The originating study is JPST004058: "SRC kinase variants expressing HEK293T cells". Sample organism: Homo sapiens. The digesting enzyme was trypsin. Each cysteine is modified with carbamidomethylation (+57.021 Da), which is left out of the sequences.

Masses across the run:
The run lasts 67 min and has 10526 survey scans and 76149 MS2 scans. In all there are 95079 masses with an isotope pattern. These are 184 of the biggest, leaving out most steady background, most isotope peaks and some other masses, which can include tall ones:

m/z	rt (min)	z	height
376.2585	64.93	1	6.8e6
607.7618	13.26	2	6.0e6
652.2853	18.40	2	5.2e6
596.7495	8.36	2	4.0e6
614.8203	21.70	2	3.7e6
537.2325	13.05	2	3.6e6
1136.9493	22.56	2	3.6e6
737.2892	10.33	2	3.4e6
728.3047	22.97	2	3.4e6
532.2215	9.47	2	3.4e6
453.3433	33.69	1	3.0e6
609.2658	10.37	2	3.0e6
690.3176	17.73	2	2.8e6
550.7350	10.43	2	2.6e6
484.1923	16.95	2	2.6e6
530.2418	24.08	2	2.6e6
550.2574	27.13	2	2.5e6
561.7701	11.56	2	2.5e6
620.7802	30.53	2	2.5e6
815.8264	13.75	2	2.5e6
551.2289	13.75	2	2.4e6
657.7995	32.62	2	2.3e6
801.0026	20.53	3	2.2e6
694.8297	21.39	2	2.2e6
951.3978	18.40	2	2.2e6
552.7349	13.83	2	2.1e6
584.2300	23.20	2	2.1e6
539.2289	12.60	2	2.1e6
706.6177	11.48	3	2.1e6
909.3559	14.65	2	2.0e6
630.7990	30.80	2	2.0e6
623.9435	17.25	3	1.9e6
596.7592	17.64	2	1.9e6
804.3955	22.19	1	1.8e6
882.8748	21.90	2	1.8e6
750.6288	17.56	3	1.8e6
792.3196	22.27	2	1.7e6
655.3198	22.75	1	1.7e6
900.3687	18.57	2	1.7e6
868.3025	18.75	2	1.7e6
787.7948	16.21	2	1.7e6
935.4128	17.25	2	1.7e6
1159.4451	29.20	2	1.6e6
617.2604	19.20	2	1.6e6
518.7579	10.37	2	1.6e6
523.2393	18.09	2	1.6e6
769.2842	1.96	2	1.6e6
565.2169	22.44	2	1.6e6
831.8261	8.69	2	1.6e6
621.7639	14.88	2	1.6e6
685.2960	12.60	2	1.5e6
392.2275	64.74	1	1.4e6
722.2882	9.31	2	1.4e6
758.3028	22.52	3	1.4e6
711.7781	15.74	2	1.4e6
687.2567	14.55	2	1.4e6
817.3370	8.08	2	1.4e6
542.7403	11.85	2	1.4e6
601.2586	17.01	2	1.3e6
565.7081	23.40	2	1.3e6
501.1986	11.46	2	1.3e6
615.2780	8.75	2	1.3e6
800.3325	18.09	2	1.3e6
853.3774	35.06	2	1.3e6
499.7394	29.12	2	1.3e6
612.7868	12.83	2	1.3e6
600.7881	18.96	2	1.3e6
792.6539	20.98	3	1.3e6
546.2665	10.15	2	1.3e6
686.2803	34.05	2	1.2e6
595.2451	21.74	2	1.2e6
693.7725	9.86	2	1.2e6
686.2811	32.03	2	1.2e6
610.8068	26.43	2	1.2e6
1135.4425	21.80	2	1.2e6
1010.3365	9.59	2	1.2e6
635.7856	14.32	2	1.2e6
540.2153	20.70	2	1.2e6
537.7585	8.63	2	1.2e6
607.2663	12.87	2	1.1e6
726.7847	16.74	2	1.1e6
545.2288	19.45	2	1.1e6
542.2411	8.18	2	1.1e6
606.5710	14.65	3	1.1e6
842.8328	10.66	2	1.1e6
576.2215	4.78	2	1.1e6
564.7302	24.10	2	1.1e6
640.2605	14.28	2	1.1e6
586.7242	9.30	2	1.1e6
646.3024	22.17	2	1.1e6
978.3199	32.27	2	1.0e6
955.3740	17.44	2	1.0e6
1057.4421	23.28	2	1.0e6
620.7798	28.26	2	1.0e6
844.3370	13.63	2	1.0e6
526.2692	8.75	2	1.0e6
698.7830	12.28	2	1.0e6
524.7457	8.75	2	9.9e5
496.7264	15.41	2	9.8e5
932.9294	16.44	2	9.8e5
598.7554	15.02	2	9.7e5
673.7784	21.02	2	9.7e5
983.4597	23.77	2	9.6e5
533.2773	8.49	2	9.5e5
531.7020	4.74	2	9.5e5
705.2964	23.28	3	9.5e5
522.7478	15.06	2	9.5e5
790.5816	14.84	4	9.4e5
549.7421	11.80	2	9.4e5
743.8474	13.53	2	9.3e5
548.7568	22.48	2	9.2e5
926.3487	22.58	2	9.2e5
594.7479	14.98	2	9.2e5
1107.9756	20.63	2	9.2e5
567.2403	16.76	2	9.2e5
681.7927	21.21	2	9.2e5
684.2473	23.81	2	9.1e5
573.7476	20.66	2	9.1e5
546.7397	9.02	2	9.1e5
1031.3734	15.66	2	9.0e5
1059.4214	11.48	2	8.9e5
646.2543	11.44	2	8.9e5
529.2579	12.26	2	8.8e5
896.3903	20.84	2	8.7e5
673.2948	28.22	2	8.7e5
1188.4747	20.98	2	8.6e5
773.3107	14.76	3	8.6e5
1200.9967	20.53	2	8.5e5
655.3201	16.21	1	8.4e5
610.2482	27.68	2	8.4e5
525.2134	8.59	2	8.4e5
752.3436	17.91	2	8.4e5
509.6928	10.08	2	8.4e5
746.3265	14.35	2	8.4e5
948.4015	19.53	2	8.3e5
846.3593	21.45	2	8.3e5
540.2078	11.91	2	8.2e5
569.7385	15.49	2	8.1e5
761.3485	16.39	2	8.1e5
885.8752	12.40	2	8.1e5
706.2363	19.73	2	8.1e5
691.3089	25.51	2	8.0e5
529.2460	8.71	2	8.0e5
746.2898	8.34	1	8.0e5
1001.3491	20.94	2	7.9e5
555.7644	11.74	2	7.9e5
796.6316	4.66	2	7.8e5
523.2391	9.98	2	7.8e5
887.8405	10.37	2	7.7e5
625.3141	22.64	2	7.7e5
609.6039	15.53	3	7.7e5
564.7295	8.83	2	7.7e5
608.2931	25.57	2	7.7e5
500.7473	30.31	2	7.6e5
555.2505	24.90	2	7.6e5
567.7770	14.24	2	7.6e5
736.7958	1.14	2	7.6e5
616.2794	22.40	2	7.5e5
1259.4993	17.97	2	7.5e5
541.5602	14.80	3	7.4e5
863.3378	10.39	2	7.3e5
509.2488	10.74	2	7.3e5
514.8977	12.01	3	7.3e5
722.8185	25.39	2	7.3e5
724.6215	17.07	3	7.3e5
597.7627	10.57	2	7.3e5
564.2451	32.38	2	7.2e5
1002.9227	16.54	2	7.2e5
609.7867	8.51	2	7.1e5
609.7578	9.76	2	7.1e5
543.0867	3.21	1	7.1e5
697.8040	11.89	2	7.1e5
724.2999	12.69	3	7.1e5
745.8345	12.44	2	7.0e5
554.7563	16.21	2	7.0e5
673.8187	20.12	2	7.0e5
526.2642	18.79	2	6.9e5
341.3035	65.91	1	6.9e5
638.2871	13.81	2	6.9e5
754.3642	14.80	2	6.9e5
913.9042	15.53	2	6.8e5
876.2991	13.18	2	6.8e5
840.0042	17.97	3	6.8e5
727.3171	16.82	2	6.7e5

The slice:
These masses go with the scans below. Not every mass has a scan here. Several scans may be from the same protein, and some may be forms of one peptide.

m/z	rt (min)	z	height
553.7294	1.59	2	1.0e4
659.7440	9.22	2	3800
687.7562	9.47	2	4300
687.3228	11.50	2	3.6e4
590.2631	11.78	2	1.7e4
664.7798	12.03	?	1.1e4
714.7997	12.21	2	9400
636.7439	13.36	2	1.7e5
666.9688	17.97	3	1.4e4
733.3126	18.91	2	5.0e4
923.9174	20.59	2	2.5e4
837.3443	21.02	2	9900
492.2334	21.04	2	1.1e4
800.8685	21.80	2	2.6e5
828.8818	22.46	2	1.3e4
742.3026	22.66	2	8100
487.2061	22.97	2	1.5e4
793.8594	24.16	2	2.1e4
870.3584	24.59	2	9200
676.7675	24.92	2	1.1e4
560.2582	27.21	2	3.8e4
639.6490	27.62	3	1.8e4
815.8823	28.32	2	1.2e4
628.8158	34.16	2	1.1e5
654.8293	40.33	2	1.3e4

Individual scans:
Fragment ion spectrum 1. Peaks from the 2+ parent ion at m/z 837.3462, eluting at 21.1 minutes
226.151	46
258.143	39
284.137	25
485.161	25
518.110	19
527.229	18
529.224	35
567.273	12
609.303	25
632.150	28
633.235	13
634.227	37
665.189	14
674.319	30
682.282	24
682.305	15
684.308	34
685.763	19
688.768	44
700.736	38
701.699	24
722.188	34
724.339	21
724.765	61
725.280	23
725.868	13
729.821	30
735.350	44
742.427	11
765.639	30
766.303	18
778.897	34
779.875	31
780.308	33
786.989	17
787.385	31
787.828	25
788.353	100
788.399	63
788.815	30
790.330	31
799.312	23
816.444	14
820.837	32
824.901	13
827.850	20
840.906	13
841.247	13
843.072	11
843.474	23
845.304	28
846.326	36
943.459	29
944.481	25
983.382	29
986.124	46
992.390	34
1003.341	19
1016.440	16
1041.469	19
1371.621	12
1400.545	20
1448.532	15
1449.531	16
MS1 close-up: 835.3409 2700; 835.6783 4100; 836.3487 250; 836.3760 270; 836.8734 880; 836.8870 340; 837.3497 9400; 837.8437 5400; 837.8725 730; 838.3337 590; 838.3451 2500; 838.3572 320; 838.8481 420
ID: PKPEDDFPDNY[Phospho]EK
Confidence: almost certain
Source protein: Serine/threonine-protein phosphatase 4 regulatory subunit 3B (PPP4R3B, Q5MIZ7)
Ions assigned: 788.353 parent-H3PO4++ | 724.765 y11++ | 226.151 b2 | 258.143 y2-H2O | 992.390 y7 | 780.308 y12-NH3++ | 788.815 y12++ | 845.304 y6 | 1041.469 b9 | 1449.531 y11 M+1 | 1448.532 y11 | 682.305 b6 | 633.235 y4 | 567.273 b5

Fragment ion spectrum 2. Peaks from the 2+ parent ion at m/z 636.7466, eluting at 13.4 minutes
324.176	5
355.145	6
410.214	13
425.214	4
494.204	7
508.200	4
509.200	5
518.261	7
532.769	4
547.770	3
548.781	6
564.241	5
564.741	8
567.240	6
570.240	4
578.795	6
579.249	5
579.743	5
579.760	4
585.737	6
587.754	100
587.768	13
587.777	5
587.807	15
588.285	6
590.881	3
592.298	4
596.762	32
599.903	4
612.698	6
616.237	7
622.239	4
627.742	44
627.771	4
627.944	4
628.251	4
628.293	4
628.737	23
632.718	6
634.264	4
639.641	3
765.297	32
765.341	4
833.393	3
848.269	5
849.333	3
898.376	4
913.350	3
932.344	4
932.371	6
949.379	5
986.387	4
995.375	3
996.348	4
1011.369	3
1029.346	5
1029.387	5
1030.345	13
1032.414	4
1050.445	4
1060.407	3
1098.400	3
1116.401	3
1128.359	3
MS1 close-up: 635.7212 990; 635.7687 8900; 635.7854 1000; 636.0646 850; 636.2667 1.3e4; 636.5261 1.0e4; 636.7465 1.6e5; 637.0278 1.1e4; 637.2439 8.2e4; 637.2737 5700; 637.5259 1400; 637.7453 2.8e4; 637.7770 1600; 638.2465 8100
ID: RS[Phospho]PSPY[Phospho]YSR
Confidence: about even
Competing matches: RSPS[Phospho]PY[Phospho]YSR (about even)
The doubt is over which residue is modified.
Source protein: Transformer-2 protein homolog alpha (TRA2A, Q13595) (or a close relative)
Ions assigned for the leading candidate: 587.754 parent-H3PO4++ | 627.742 parent-H2O++ | 765.297 y5 | 410.214 b4-H3PO4 | 949.379 y7 | 848.269 b6 | 425.214 y3 | 932.344 y7-NH3 | 508.200 b4 | 1116.401 y8 | 913.350 b7-H3PO4

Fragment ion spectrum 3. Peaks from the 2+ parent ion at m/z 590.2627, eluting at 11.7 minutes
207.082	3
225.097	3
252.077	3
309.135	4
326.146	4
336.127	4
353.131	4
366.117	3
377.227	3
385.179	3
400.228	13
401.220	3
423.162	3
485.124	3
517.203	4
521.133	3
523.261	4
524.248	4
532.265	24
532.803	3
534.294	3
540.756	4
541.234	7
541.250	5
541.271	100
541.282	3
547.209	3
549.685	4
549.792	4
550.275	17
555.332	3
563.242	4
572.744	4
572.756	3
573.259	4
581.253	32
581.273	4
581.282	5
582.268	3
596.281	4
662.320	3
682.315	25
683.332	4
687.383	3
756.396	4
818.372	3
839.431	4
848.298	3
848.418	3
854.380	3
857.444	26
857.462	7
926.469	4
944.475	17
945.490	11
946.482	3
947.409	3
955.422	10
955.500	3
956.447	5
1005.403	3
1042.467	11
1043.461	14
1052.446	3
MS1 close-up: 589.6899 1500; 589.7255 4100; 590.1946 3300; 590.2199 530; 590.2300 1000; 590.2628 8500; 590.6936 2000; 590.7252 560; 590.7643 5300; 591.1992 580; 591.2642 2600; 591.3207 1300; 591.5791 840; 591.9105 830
ID: HSTS[Phospho]SLSPQR
Confidence: about even
Competing matches: HSTSSLS[Phospho]PQR (about even); HSTSS[Phospho]LSPQR (less likely)
The doubt is over which residue is modified.
Source protein: Histone-lysine N-methyltransferase 2A (KMT2A, Q03164)
Ions assigned for the leading candidate: 541.271 parent-H3PO4++ | 581.253 parent-H2O++ | 857.444 y8-H3PO4 | 682.315 b7-H3PO4 | 944.475 y9-H3PO4 | 400.228 y3 | 1042.467 y9 | 955.422 y8 | 756.396 y7-H3PO4 | 326.146 b3 | 854.380 y7 | 687.383 y6 | 1005.403 b9 | 225.097 b2

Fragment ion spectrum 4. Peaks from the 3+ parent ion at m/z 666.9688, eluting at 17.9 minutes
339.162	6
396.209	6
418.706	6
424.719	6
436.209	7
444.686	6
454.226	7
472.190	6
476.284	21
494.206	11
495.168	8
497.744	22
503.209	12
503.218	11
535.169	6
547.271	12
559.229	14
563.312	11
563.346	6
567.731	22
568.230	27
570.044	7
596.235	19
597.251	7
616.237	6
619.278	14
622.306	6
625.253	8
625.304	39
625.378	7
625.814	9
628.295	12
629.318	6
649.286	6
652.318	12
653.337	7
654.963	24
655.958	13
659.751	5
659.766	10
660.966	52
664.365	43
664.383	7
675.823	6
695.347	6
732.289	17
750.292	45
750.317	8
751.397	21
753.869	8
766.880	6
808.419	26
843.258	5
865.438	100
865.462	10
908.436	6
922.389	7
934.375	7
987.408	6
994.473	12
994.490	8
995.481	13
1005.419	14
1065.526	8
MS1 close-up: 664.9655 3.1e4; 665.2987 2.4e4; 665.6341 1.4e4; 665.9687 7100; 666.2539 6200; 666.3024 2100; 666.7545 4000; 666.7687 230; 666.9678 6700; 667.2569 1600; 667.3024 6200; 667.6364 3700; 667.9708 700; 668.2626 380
ID: GNS[Phospho]RPGTPSAEGGSTSSTLR
Confidence: highly likely
Source protein: General transcription factor IIF subunit 1 (GTF2F1, P35269)
Ions assigned: 865.438 y9 | 660.966 parent-H2O+++ | 750.292 b7 | 664.365 y6 | 625.304 y13++ | 568.230 b11++ M+1 | 808.419 y8 | 567.731 b11++ | 497.744 y10++ | 751.397 y7 | 476.284 y4 | 596.235 b12++ | 732.289 b7-H2O | 1005.419 b10 | 559.229 b11-NH3++ | 619.278 b14-H3PO4++ | 995.481 y10 M+1 | 503.209 b10++ | 652.318 b7-H3PO4 | 994.473 y10 | 494.206 b10-H2O++ | 563.312 y5 | 495.168 b4 | 1065.526 y11 | 934.375 b9 | 454.226 b10-H3PO4++ | 987.408 b10-H2O | 675.823 y14++ | 418.706 b9-H3PO4++ | 616.237 b13-NH3++ | 695.347 y15-H2O++ | 659.751 b14-NH3++

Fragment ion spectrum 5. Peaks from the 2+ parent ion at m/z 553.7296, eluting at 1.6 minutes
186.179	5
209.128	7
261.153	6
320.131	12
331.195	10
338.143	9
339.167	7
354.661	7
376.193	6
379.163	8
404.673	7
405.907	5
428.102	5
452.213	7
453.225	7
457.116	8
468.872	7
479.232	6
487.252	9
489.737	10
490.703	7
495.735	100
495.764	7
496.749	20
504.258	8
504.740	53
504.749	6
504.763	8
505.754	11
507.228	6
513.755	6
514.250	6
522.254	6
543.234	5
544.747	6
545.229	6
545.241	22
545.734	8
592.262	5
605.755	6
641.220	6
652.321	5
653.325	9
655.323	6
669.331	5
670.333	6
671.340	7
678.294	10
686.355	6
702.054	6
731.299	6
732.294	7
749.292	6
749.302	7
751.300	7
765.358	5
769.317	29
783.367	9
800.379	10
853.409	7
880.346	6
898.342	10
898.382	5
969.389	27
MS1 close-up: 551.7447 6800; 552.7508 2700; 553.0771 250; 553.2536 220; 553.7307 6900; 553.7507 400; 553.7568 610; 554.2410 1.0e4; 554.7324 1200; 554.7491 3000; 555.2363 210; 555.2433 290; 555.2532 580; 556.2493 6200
ID: HAEPSSS[Phospho]PSK
Confidence: about even
Competing matches: HAEPSS[Phospho]SPSK (less likely); HAEPS[Phospho]SSPSK (less likely)
The doubt is over which residue is modified.
Source protein: USP6 N-terminal-like protein (USP6NL, Q92738)
Ions assigned for the leading candidate: 504.740 parent-H3PO4++ | 769.317 y7 | 969.389 y9 | 320.131 b3-H2O | 331.195 y3 | 898.342 y8 | 800.379 y8-H3PO4 | 487.252 y5-H3PO4 | 338.143 b3 | 751.300 y7-H2O | 671.340 y7-H3PO4 | 880.346 y8-H2O

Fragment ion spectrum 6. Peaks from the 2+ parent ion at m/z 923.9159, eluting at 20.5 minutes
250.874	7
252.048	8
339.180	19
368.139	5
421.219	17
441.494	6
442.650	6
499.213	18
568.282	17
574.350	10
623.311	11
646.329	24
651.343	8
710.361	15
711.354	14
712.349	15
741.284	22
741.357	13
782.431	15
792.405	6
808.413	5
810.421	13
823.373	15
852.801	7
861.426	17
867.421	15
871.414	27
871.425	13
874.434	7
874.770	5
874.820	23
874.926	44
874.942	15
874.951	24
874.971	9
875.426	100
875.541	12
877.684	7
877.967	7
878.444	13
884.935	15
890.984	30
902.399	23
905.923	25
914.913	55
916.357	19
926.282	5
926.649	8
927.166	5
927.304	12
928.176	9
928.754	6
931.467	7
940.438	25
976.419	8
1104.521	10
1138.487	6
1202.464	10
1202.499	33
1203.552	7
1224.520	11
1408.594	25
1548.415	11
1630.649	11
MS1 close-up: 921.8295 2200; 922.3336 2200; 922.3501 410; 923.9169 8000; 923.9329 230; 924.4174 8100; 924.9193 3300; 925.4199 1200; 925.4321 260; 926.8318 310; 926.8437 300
ID: HLSTPSSVS[Phospho]PEPQDSAK
Confidence: more likely than not
Competing matches: HLSTPSS[Phospho]VSPEPQDSAK (less likely)
The doubt is over which residue is modified.
Source protein: Rho guanine nucleotide exchange factor 12 (ARHGEF12, Q9NZN5)
Ions assigned for the leading candidate: 914.913 parent-H2O++ | 874.926 parent-H3PO4++ | 1202.499 b11 | 871.414 y8 | 940.438 y9-H3PO4 | 1408.594 y13 | 499.213 PQDSA internal | 421.219 b4-H2O | 878.444 b9-H3PO4 | 1224.520 y11 | 623.311 b6 | 1104.521 b11-H3PO4 | 976.419 b9

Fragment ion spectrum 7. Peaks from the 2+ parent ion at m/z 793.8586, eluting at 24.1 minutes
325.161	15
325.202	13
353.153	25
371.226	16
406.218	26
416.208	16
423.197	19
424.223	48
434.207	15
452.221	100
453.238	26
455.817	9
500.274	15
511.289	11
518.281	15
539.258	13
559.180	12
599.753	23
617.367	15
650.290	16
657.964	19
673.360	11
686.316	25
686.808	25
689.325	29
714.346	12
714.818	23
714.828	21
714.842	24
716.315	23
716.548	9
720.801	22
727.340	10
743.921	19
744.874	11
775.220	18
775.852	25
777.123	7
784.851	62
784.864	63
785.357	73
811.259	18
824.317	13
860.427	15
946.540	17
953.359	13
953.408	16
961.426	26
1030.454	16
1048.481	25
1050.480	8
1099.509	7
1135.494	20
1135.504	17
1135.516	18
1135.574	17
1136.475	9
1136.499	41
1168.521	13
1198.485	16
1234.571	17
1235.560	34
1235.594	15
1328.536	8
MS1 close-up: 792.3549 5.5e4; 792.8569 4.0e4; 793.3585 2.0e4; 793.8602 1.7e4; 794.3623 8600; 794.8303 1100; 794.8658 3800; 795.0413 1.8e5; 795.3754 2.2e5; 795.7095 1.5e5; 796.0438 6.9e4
ID: GTGHVSSTY[Phospho]VEELK
Confidence: almost certain
Source protein: Serine/threonine-protein phosphatase 4 regulatory subunit 3B (PPP4R3B, Q5MIZ7)
Ions assigned: 452.221 b5 | 785.357 parent-NH3++ | 784.851 parent-H2O++ | 961.426 y7 | 1048.481 y8 | 353.153 b4 | 686.316 y11++ | 599.753 b11++ | 720.801 b13++ | 714.828 y12++ | 1135.494 y9 | 1234.571 y10 | 371.226 y3-H2O | 1030.454 y8-H2O | 1198.485 b11 | 518.281 y4 | 325.161 a4 | 434.207 b5-H2O | 500.274 y4-H2O | 539.258 b6 | 744.874 parent-H3PO4++ | 727.340 b8

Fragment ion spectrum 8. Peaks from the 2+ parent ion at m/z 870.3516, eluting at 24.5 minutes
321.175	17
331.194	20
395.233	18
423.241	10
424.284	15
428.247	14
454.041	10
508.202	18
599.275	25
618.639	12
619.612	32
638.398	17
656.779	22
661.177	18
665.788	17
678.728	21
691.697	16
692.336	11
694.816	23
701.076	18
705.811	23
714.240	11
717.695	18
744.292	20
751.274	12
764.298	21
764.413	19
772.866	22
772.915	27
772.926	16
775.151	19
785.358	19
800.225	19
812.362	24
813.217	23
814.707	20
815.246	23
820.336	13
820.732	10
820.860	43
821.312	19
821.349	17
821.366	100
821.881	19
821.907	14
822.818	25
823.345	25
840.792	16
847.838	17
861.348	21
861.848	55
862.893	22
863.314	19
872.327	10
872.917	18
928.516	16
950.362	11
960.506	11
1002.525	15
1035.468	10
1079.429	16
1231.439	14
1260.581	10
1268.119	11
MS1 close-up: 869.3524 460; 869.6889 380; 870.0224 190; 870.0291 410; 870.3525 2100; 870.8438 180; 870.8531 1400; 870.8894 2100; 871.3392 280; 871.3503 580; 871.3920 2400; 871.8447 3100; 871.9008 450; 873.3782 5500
ID: TIAHS[Phospho]PTS[Phospho]FTESSSK
Confidence: less likely
Competing matches: TIAHS[Phospho]PT[Phospho]SFTESSSK (less likely); TIAHS[Phospho]PTSFTES[Phospho]SSK (less likely)
The doubt is over which residue is modified.
Source protein: Histone-lysine N-methyltransferase 2A (KMT2A, Q03164), if the peptide is right
Ions assigned for the leading candidate: 821.366 parent-H3PO4++ | 861.848 parent-NH3++ | 861.348 parent-H2O++ | 785.358 y7 | 321.175 y3 | 423.241 b4

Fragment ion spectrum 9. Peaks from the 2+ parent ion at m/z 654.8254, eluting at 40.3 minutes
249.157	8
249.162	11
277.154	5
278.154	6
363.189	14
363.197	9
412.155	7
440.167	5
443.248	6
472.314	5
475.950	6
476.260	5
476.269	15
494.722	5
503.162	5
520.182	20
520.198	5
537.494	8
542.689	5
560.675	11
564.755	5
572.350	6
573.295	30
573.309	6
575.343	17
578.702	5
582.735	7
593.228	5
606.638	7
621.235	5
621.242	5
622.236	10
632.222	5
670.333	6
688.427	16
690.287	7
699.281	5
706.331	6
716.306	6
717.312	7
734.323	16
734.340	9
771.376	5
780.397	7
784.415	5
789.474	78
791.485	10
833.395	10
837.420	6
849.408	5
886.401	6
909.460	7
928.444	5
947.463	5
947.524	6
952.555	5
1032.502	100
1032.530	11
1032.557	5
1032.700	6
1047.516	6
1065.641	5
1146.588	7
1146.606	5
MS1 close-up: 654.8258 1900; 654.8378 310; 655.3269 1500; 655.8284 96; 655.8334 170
ID: YLY[Phospho]TLVITDK
Confidence: highly likely
Source protein: Large ribosomal subunit protein eL38 (RPL38, P63173)
Ions assigned: 1032.502 y8 | 789.474 y7 | 573.295 y9++ | 520.182 b3 | 575.343 y5 | 688.427 y6 | 734.323 b5 | 476.269 y4 | 363.189 y3 | 249.162 a2 | 833.395 b6 | 716.306 b5-H2O | 1047.516 b8 | 277.154 b2 | 928.444 b7-H2O | 621.235 b4

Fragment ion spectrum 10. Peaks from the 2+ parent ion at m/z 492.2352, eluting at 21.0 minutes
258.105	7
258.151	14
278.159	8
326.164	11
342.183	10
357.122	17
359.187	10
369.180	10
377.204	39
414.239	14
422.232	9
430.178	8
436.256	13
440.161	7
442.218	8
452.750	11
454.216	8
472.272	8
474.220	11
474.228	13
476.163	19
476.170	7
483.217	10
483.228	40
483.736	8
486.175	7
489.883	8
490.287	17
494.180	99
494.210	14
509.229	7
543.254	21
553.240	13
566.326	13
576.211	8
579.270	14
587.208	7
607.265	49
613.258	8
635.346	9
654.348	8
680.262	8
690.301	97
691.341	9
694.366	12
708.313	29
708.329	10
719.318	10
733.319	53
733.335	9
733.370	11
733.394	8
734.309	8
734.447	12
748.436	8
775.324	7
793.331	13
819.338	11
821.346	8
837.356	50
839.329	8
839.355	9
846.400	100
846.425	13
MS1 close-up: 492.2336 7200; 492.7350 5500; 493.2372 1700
ID: HLY[Phospho]LTEK
Confidence: almost certain
Source protein: E3 ubiquitin-protein ligase UBR4 (UBR4, Q5T4S7)
Ions assigned: 846.400 y6 | 494.180 b3 | 690.301 b5-H2O | 733.319 y5 | 837.356 b6 | 607.265 b4 | 483.228 parent-H2O++ | 377.204 y3 | 708.313 b5 | 490.287 y4 | 357.122 LY[Phospho] internal | 579.270 a4 | 819.338 b6-H2O | 476.170 b3-H2O

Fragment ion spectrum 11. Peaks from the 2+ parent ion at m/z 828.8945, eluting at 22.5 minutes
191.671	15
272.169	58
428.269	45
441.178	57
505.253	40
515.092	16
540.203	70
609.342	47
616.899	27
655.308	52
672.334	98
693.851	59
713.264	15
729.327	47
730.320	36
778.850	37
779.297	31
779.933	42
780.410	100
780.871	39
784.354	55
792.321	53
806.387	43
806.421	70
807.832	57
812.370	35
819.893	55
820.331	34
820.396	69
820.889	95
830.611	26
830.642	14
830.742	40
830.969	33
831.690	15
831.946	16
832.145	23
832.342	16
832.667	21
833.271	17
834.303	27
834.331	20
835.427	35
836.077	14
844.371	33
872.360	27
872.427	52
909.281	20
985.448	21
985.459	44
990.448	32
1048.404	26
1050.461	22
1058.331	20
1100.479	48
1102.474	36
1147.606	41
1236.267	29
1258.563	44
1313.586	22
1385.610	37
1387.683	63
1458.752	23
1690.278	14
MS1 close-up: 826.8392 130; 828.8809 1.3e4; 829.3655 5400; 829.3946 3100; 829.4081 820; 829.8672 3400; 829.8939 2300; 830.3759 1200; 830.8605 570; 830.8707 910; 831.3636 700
ID: TGIREDITY[Phospho]QQPR
Confidence: highly likely
Source protein: Alpha-ketoglutarate-dependent dioxygenase alkB homolog 3 (ALKBH3, Q96Q83)
Ions assigned: 672.334 b6 | 820.396 parent-H2O++ M+1 | 272.169 y2 | 819.893 parent-H2O++ | 655.308 b6-NH3 | 1100.479 y8 | 428.269 b4 | 1385.610 b11 | 872.360 y6 | 985.448 y7

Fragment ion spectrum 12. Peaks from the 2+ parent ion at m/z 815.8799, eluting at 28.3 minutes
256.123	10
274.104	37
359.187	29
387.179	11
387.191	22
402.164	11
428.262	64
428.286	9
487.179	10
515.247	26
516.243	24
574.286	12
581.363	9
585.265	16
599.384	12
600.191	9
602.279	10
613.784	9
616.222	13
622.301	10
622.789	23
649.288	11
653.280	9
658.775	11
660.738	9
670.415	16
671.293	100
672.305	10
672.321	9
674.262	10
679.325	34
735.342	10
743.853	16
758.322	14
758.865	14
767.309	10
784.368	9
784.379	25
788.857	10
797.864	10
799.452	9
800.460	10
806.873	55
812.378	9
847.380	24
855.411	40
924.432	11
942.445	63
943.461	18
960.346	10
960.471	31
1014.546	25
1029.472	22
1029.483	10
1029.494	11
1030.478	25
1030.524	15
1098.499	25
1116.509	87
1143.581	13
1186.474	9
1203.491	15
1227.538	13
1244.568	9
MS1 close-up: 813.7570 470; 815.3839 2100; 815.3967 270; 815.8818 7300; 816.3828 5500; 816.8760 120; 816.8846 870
ID: GSEIQSSSALY[Phospho]PVGR
Confidence: almost certain
Source protein: Histone-lysine N-methyltransferase 2A (KMT2A, Q03164)
Ions assigned: 671.293 y5 | 1116.509 y10 | 428.262 y4 | 942.445 y8 | 806.873 parent-H2O++ | 855.411 y7 | 274.104 b3 | 679.325 y12++ | 960.471 b10 | 515.247 b5 | 1098.499 y10-H2O | 784.379 y6 | 1030.478 y9 M+1 | 847.380 b9 | 622.789 y11++ | 387.191 b4 | 1029.472 y9 | 743.853 y13++ | 1203.491 b11 | 1227.538 y11-NH3 | 574.286 a6 | 924.432 y8-H2O | 602.279 b6 | 735.342 y13-NH3++ | 1186.474 b11-NH3 | 1244.568 y11 | 613.784 y11-H2O++
Probable co-eluting peptide: NQDEESQEAPELLK/2 at m/z 815.38, with 487.179 b4 | 616.222 b5 | 670.415 y6 | 799.452 y7 | 1014.546 y9

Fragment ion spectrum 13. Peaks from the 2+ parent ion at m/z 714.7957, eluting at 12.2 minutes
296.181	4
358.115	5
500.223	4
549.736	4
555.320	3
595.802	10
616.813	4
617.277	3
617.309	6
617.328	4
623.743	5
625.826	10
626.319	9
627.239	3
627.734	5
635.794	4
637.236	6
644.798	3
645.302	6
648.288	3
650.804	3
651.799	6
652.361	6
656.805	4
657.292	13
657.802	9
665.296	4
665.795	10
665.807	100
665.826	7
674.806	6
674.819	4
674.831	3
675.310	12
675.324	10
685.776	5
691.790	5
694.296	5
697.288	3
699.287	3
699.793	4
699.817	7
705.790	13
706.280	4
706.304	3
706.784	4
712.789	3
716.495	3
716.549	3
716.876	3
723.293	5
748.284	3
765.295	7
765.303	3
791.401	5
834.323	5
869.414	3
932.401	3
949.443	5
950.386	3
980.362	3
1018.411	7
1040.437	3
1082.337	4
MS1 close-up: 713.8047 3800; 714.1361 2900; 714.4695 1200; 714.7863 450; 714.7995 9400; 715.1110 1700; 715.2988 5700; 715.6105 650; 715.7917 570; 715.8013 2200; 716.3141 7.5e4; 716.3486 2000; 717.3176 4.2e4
ID: RRSPS[Phospho]PY[Phospho]YSR
Confidence: less likely
Competing matches: RRSPS[Phospho]PYY[Phospho]SR (less likely); RRS[Phospho]PSPY[Phospho]YSR (less likely); RRSPS[Phospho]PYYS[Phospho]R (less likely)
The doubt is over which residue is modified.
Source protein: Transformer-2 protein homolog alpha (TRA2A, Q13595) (or a close relative), if the peptide is right
Ions assigned for the leading candidate: 665.807 parent-H3PO4++ | 705.790 parent-H2O++ | 765.295 y5 | 1018.411 y8-H3PO4 | 834.323 y6-H3PO4 | 627.734 b9++ | 296.181 b2-NH3 | 706.784 parent-NH3++ M+1 | 706.280 parent-NH3++ | 748.284 y5-NH3

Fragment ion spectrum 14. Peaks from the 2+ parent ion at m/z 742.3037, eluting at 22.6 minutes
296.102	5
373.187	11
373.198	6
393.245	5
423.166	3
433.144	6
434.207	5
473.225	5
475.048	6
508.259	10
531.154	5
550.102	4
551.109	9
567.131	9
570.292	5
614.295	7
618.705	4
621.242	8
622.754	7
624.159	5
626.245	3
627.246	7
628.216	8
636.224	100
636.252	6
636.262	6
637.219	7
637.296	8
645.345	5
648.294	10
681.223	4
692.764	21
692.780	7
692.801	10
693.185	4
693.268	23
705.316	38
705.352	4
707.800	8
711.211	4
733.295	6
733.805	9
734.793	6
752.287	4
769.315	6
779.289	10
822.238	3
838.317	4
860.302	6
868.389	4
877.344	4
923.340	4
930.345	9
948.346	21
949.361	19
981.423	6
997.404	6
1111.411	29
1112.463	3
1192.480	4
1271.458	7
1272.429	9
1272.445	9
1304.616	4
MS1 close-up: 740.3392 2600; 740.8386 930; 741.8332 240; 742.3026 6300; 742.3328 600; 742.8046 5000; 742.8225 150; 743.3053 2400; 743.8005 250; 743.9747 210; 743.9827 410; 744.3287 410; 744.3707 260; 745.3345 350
ID: VLCYY[Phospho]GSQEER
Confidence: highly likely
Source protein: SWI/SNF-related matrix-associated actin-dependent regulator of chromatin subfamily A containing DEAD/H box 1 (SMARCAD1, Q9H4L7)
Ions assigned: 636.224 y9++ | 705.316 y6 | 1111.411 y8 | 948.346 y7 | 692.764 y10++ | 373.187 b3 | 648.294 y5 | 779.289 b5 | 567.131 CYY[Phospho] internal | 930.345 y7-H2O | 1271.458 y9 | 733.295 parent-H2O++ | 923.340 b7

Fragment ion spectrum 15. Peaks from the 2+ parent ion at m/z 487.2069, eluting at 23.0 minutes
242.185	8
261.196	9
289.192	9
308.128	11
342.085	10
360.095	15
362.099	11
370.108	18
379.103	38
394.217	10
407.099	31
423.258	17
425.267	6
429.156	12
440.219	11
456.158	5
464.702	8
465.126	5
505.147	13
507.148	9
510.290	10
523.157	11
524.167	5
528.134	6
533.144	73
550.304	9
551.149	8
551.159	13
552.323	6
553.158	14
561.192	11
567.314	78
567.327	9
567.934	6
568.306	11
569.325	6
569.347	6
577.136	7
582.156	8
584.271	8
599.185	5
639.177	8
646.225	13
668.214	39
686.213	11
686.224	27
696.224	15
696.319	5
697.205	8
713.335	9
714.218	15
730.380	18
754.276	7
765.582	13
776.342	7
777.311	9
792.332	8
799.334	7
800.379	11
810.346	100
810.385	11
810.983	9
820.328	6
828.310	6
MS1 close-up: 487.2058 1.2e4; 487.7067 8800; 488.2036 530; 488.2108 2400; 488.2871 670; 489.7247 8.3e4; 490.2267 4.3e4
ID: Y[Phospho]YGSYLK
Confidence: more likely than not
Competing matches: YY[Phospho]GSYLK (less likely)
The doubt is over which residue is modified.
Source protein: Serine/threonine-protein kinase 24 (STK24, Q9Y6E0) (or a close relative)
Ions assigned for the leading candidate: 567.314 y5 | 533.144 b4-H2O | 379.103 a2 | 407.099 b2 | 686.224 a5 | 730.380 y6 | 423.258 y3 | 714.218 b5 | 523.157 a4 | 510.290 y4 | 242.185 y2-H2O | 551.149 b4

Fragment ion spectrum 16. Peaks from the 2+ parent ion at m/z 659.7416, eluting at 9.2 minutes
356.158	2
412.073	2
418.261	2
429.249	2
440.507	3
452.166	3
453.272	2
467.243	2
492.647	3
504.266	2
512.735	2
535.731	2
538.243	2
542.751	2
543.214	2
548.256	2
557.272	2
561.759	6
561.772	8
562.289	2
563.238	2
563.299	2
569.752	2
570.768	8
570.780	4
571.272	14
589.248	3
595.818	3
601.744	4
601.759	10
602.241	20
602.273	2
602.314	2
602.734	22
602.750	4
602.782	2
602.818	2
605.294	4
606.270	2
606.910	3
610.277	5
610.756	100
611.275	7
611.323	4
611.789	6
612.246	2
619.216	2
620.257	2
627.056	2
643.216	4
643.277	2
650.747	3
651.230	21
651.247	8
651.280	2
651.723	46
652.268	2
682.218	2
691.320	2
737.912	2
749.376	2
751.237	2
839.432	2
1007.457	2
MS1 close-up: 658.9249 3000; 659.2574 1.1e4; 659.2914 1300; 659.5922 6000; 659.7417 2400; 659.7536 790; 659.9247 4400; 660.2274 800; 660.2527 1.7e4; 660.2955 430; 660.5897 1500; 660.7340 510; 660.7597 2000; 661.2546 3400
ID: S[Phospho]RS[Phospho]HSPMSNR
Confidence: less likely
Competing matches: S[Phospho]RSHS[Phospho]PMSNR (less likely); SRSHS[Phospho]PMS[Phospho]NR (less likely); SRS[Phospho]HS[Phospho]PMSNR (less likely)
The doubt is over which residue is modified.
Source protein: Transformer-2 protein homolog alpha (TRA2A, Q13595), if the peptide is right
Ions assigned for the leading candidate: 610.756 parent-H3PO4++ | 651.230 parent-NH3++ | 650.747 parent-H2O++ | 691.320 y6

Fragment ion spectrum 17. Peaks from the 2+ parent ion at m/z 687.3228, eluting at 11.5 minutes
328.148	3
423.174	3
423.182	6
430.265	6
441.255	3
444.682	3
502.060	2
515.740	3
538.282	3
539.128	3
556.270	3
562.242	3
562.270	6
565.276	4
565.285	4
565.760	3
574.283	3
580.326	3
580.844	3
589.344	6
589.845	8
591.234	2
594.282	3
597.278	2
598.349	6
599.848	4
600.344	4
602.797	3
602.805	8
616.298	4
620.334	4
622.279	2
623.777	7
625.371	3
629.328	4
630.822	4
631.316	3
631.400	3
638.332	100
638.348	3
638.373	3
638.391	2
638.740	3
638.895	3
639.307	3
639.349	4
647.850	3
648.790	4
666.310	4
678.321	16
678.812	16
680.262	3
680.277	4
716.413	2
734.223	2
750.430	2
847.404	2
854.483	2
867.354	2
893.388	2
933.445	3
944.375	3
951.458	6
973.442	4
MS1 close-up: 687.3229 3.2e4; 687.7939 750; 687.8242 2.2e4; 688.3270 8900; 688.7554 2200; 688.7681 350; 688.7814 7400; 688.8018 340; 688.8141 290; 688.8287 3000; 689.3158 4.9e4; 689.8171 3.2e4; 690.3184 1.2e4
ID: VRS[Phospho]PTRS[Phospho]PSVK
Confidence: more likely than not
Competing matches: VRS[Phospho]PT[Phospho]RSPSVK (less likely)
The doubt is over which residue is modified.
Source protein: Histone-lysine N-methyltransferase 2A (KMT2A, Q03164)
Ions assigned for the leading candidate: 638.332 parent-H3PO4++ | 678.812 parent-NH3++ | 678.321 parent-H2O++ | 430.265 y4 | 951.458 y8 | 565.276 b10-H3PO4++ | 933.445 y8-H2O | 515.740 b9-H3PO4++ | 423.174 b3 | 944.375 b7

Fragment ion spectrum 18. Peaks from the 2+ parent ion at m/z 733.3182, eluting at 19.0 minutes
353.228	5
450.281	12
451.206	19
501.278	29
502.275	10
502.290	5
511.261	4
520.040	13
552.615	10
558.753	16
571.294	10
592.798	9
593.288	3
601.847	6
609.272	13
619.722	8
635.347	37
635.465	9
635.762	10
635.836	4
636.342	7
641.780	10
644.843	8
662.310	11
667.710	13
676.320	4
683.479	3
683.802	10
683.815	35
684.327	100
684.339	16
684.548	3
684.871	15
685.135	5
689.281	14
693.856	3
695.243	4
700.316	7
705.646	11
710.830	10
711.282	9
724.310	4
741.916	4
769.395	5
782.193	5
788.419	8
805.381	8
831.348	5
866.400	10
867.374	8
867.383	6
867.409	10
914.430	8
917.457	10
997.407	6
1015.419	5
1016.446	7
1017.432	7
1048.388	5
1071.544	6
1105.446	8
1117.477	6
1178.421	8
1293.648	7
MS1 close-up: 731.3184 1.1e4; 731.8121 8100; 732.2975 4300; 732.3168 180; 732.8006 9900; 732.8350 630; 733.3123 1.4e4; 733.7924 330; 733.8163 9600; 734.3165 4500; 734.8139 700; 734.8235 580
ID: IRT[Phospho]PSYS[Phospho]PTQR
Confidence: about even
Competing matches: IRT[Phospho]PSY[Phospho]SPTQR (about even)
The doubt is over which residue is modified.
Source protein: Histone-lysine N-methyltransferase 2A (KMT2A, Q03164)
Ions assigned for the leading candidate: 684.327 parent-H3PO4++ | 501.278 y4 | 451.206 b3 | 450.281 b4-H3PO4 | 917.457 y8-H3PO4 | 1178.421 y9-H2O | 867.374 b7-H3PO4 | 997.407 y8-H2O | 831.348 y6 | 353.228 b3-H3PO4 | 1015.419 y8 | 724.310 parent-H2O++

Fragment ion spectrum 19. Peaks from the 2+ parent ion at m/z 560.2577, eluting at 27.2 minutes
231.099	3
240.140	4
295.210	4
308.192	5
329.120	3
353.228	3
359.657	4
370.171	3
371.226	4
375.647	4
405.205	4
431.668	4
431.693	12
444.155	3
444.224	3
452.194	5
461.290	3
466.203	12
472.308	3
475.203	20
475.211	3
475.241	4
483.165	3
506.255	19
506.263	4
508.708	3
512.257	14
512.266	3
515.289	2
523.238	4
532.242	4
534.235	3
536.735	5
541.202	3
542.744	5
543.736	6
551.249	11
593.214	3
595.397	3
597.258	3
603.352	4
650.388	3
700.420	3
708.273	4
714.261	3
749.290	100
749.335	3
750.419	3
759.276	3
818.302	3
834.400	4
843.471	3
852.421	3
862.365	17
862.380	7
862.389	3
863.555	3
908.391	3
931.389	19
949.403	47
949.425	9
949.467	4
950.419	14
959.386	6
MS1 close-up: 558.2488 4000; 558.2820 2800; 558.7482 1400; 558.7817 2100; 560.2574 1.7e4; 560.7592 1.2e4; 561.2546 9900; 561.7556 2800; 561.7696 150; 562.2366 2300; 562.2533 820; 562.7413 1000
ID: GLSLY[Phospho]TTER
Confidence: almost certain
Source protein: Transformer-2 protein homolog alpha (TRA2A, Q13595) (or a close relative)
Ions assigned: 749.290 y5 | 949.403 y7 | 475.203 y7++ | 506.255 y4 | 931.389 y7-H2O | 862.365 y6 | 466.203 y7-H2O++ | 431.693 y6++ | 551.249 parent-H2O++ | 523.238 y8-NH3++ | 371.226 b4 | 405.205 y3 | 444.155 SLY[Phospho] internal | 231.099 TE internal

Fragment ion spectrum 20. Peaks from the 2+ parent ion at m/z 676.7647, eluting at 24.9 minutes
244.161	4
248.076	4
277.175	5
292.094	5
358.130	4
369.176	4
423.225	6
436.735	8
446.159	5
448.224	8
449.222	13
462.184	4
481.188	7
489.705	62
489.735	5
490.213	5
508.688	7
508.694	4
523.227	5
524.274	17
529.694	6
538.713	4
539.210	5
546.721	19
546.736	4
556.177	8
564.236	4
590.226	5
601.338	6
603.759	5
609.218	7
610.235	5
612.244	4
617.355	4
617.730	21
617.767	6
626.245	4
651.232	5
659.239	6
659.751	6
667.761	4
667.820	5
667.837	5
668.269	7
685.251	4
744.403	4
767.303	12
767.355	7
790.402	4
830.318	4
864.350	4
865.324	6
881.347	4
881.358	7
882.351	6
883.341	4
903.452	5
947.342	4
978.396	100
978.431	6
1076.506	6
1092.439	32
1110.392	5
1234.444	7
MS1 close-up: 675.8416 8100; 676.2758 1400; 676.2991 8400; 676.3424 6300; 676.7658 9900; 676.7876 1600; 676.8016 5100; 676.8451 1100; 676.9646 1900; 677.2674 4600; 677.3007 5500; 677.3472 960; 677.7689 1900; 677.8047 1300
ID: EMNPNY[Phospho]TEFK
Confidence: almost certain
Source protein: Glycogen synthase kinase-3 alpha (GSK3A, P49840) (or a close relative)
Ions assigned: 978.396 y7 | 489.705 y7++ | 1092.439 y8 | 546.721 y8++ | 524.274 y4 | 767.303 y5 | 668.269 parent-H2O++ M+1 | 481.188 y7-NH3++ | 423.225 y3 | 667.761 parent-H2O++ | 881.347 y6 | 612.244 y9++

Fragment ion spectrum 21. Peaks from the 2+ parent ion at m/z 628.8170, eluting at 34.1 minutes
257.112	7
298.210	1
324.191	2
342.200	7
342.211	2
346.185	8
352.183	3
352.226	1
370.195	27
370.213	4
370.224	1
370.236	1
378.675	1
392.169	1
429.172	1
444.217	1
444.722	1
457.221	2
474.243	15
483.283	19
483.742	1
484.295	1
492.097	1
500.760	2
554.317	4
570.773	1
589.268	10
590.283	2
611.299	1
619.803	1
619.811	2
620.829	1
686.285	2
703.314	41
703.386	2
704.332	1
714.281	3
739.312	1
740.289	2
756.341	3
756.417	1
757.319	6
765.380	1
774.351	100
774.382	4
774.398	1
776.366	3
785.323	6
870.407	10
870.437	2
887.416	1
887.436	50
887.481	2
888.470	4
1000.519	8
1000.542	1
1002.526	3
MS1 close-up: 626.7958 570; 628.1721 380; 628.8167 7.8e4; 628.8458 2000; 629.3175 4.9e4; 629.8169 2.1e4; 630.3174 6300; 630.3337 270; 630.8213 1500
ID: no peptide assigned

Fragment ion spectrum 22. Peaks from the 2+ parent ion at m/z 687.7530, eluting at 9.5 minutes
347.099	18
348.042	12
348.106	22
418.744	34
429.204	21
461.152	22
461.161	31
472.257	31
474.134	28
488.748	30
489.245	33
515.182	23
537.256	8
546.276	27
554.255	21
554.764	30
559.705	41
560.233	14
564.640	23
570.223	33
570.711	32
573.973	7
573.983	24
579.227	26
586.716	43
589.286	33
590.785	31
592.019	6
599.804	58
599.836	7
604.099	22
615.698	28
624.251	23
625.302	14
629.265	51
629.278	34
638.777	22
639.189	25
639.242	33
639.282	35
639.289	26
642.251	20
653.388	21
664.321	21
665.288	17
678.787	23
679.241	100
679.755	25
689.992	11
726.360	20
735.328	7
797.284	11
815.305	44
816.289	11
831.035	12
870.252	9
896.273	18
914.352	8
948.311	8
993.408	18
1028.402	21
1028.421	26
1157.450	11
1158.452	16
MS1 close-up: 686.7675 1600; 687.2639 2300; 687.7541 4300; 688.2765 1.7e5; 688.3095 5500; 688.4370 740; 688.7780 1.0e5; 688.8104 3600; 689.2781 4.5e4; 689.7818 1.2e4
ID: CGENVY[Phospho]QCHK
Confidence: about even
Source protein: E3 ubiquitin-protein ligase UBR4 (UBR4, Q5T4S7), if the peptide is right
Ions assigned: 679.241 parent-NH3++ | 815.305 y5 | 570.223 y8-H2O++ | 570.711 y8-NH3++ | 579.227 y8++ | 461.152 b4 | 554.255 y4-H2O | 1028.402 y7 | 347.099 b3 | 1157.450 y8 | 914.352 y6

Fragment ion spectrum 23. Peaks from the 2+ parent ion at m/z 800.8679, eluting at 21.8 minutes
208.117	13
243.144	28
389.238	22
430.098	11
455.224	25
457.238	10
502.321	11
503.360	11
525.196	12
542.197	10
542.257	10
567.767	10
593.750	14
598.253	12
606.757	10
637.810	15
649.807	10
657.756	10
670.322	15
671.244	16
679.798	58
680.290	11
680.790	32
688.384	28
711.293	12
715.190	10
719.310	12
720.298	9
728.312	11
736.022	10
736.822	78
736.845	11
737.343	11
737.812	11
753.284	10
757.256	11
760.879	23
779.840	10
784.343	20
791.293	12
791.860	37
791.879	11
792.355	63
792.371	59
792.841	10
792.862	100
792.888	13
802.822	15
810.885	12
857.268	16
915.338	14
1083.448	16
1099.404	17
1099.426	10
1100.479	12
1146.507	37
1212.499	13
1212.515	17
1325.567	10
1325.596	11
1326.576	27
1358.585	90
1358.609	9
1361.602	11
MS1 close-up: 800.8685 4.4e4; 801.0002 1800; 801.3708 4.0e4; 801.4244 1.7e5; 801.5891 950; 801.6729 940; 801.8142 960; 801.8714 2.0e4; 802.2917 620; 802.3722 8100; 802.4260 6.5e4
ID: KNPDSQY[Phospho]GELIEK
Confidence: almost certain
Source protein: UMP-CMP kinase (CMPK1, P30085)
Ions assigned: 792.862 parent-NH3++ M+1 | 1358.585 y11 | 736.822 y12++ | 792.355 parent-NH3++ | 679.798 y11++ | 791.860 parent-H2O++ | 1146.507 y9 | 688.384 y6 | 243.144 b2 | 455.224 b4 | 389.238 y3 | 1099.404 b9 | 670.322 b6 | 1212.499 b10 | 719.310 b12-NH3++ | 502.321 y4 | 728.312 y12-NH3++ | 430.098 Y[Phospho]GE internal | 606.757 b10++ | 1325.567 b11 | 542.257 b5

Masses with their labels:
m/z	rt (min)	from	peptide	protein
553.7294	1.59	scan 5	HAEPSSS[Phospho]PSK (site uncertain)	USP6NL
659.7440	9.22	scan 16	S[Phospho]RS[Phospho]HSPMSNR (only a guess)	TRA2A, if the peptide is right
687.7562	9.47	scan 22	CGENVY[Phospho]QCHK (uncertain)	UBR4, if the peptide is right
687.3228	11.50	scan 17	VRS[Phospho]PTRS[Phospho]PSVK (site uncertain)	KMT2A
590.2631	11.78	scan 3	HSTS[Phospho]SLSPQR (site uncertain)	KMT2A
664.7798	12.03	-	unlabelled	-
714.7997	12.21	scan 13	RRSPS[Phospho]PY[Phospho]YSR (only a guess)	TRA2A (or a close relative), if the peptide is right
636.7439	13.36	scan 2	RS[Phospho]PSPY[Phospho]YSR (site uncertain)	TRA2A (or a close relative)
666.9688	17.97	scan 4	GNS[Phospho]RPGTPSAEGGSTSSTLR	GTF2F1
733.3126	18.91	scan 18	IRT[Phospho]PSYS[Phospho]PTQR (site uncertain)	KMT2A
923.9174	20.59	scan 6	HLSTPSSVS[Phospho]PEPQDSAK (site uncertain)	ARHGEF12
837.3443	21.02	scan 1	PKPEDDFPDNY[Phospho]EK	PPP4R3B
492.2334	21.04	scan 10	HLY[Phospho]LTEK	UBR4
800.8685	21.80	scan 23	KNPDSQY[Phospho]GELIEK	CMPK1
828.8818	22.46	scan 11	TGIREDITY[Phospho]QQPR	ALKBH3
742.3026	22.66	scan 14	VLCYY[Phospho]GSQEER	SMARCAD1
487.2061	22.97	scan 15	Y[Phospho]YGSYLK (site uncertain)	STK24 (or a close relative)
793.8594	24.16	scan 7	GTGHVSSTY[Phospho]VEELK	PPP4R3B
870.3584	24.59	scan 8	TIAHS[Phospho]PTS[Phospho]FTESSSK (only a guess)	KMT2A, if the peptide is right
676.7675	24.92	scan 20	EMNPNY[Phospho]TEFK	GSK3A (or a close relative)
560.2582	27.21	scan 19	GLSLY[Phospho]TTER	TRA2A (or a close relative)
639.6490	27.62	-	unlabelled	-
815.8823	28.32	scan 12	GSEIQSSSALY[Phospho]PVGR	KMT2A
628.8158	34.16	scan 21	unlabelled	-
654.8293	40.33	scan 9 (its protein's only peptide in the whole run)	YLY[Phospho]TLVITDK	RPL38 (rests on one peptide)

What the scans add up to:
- Scans 1 and 7: 2 peptides of Serine/threonine-protein phosphatase 4 regulatory subunit 3B (PPP4R3B, Q5MIZ7). These scans cover residues 23-36 and 735-747 of its 849 residues.
- Scans 2 and 19: 2 peptides of Transformer-2 protein homolog alpha (TRA2A, Q13595). These scans cover residues 125-133 and 259-267 of its 282 residues. Each could also come from a close relative. Scans 13 and 16 may belong here too.
- Scans 3, 12, 17 and 18: 4 peptides of Histone-lysine N-methyltransferase 2A (KMT2A, Q03164). These scans cover residues 159-169, 896-910, 2145-2155 and 2195-2204 of its 3969 residues. Scan 8 may belong here too.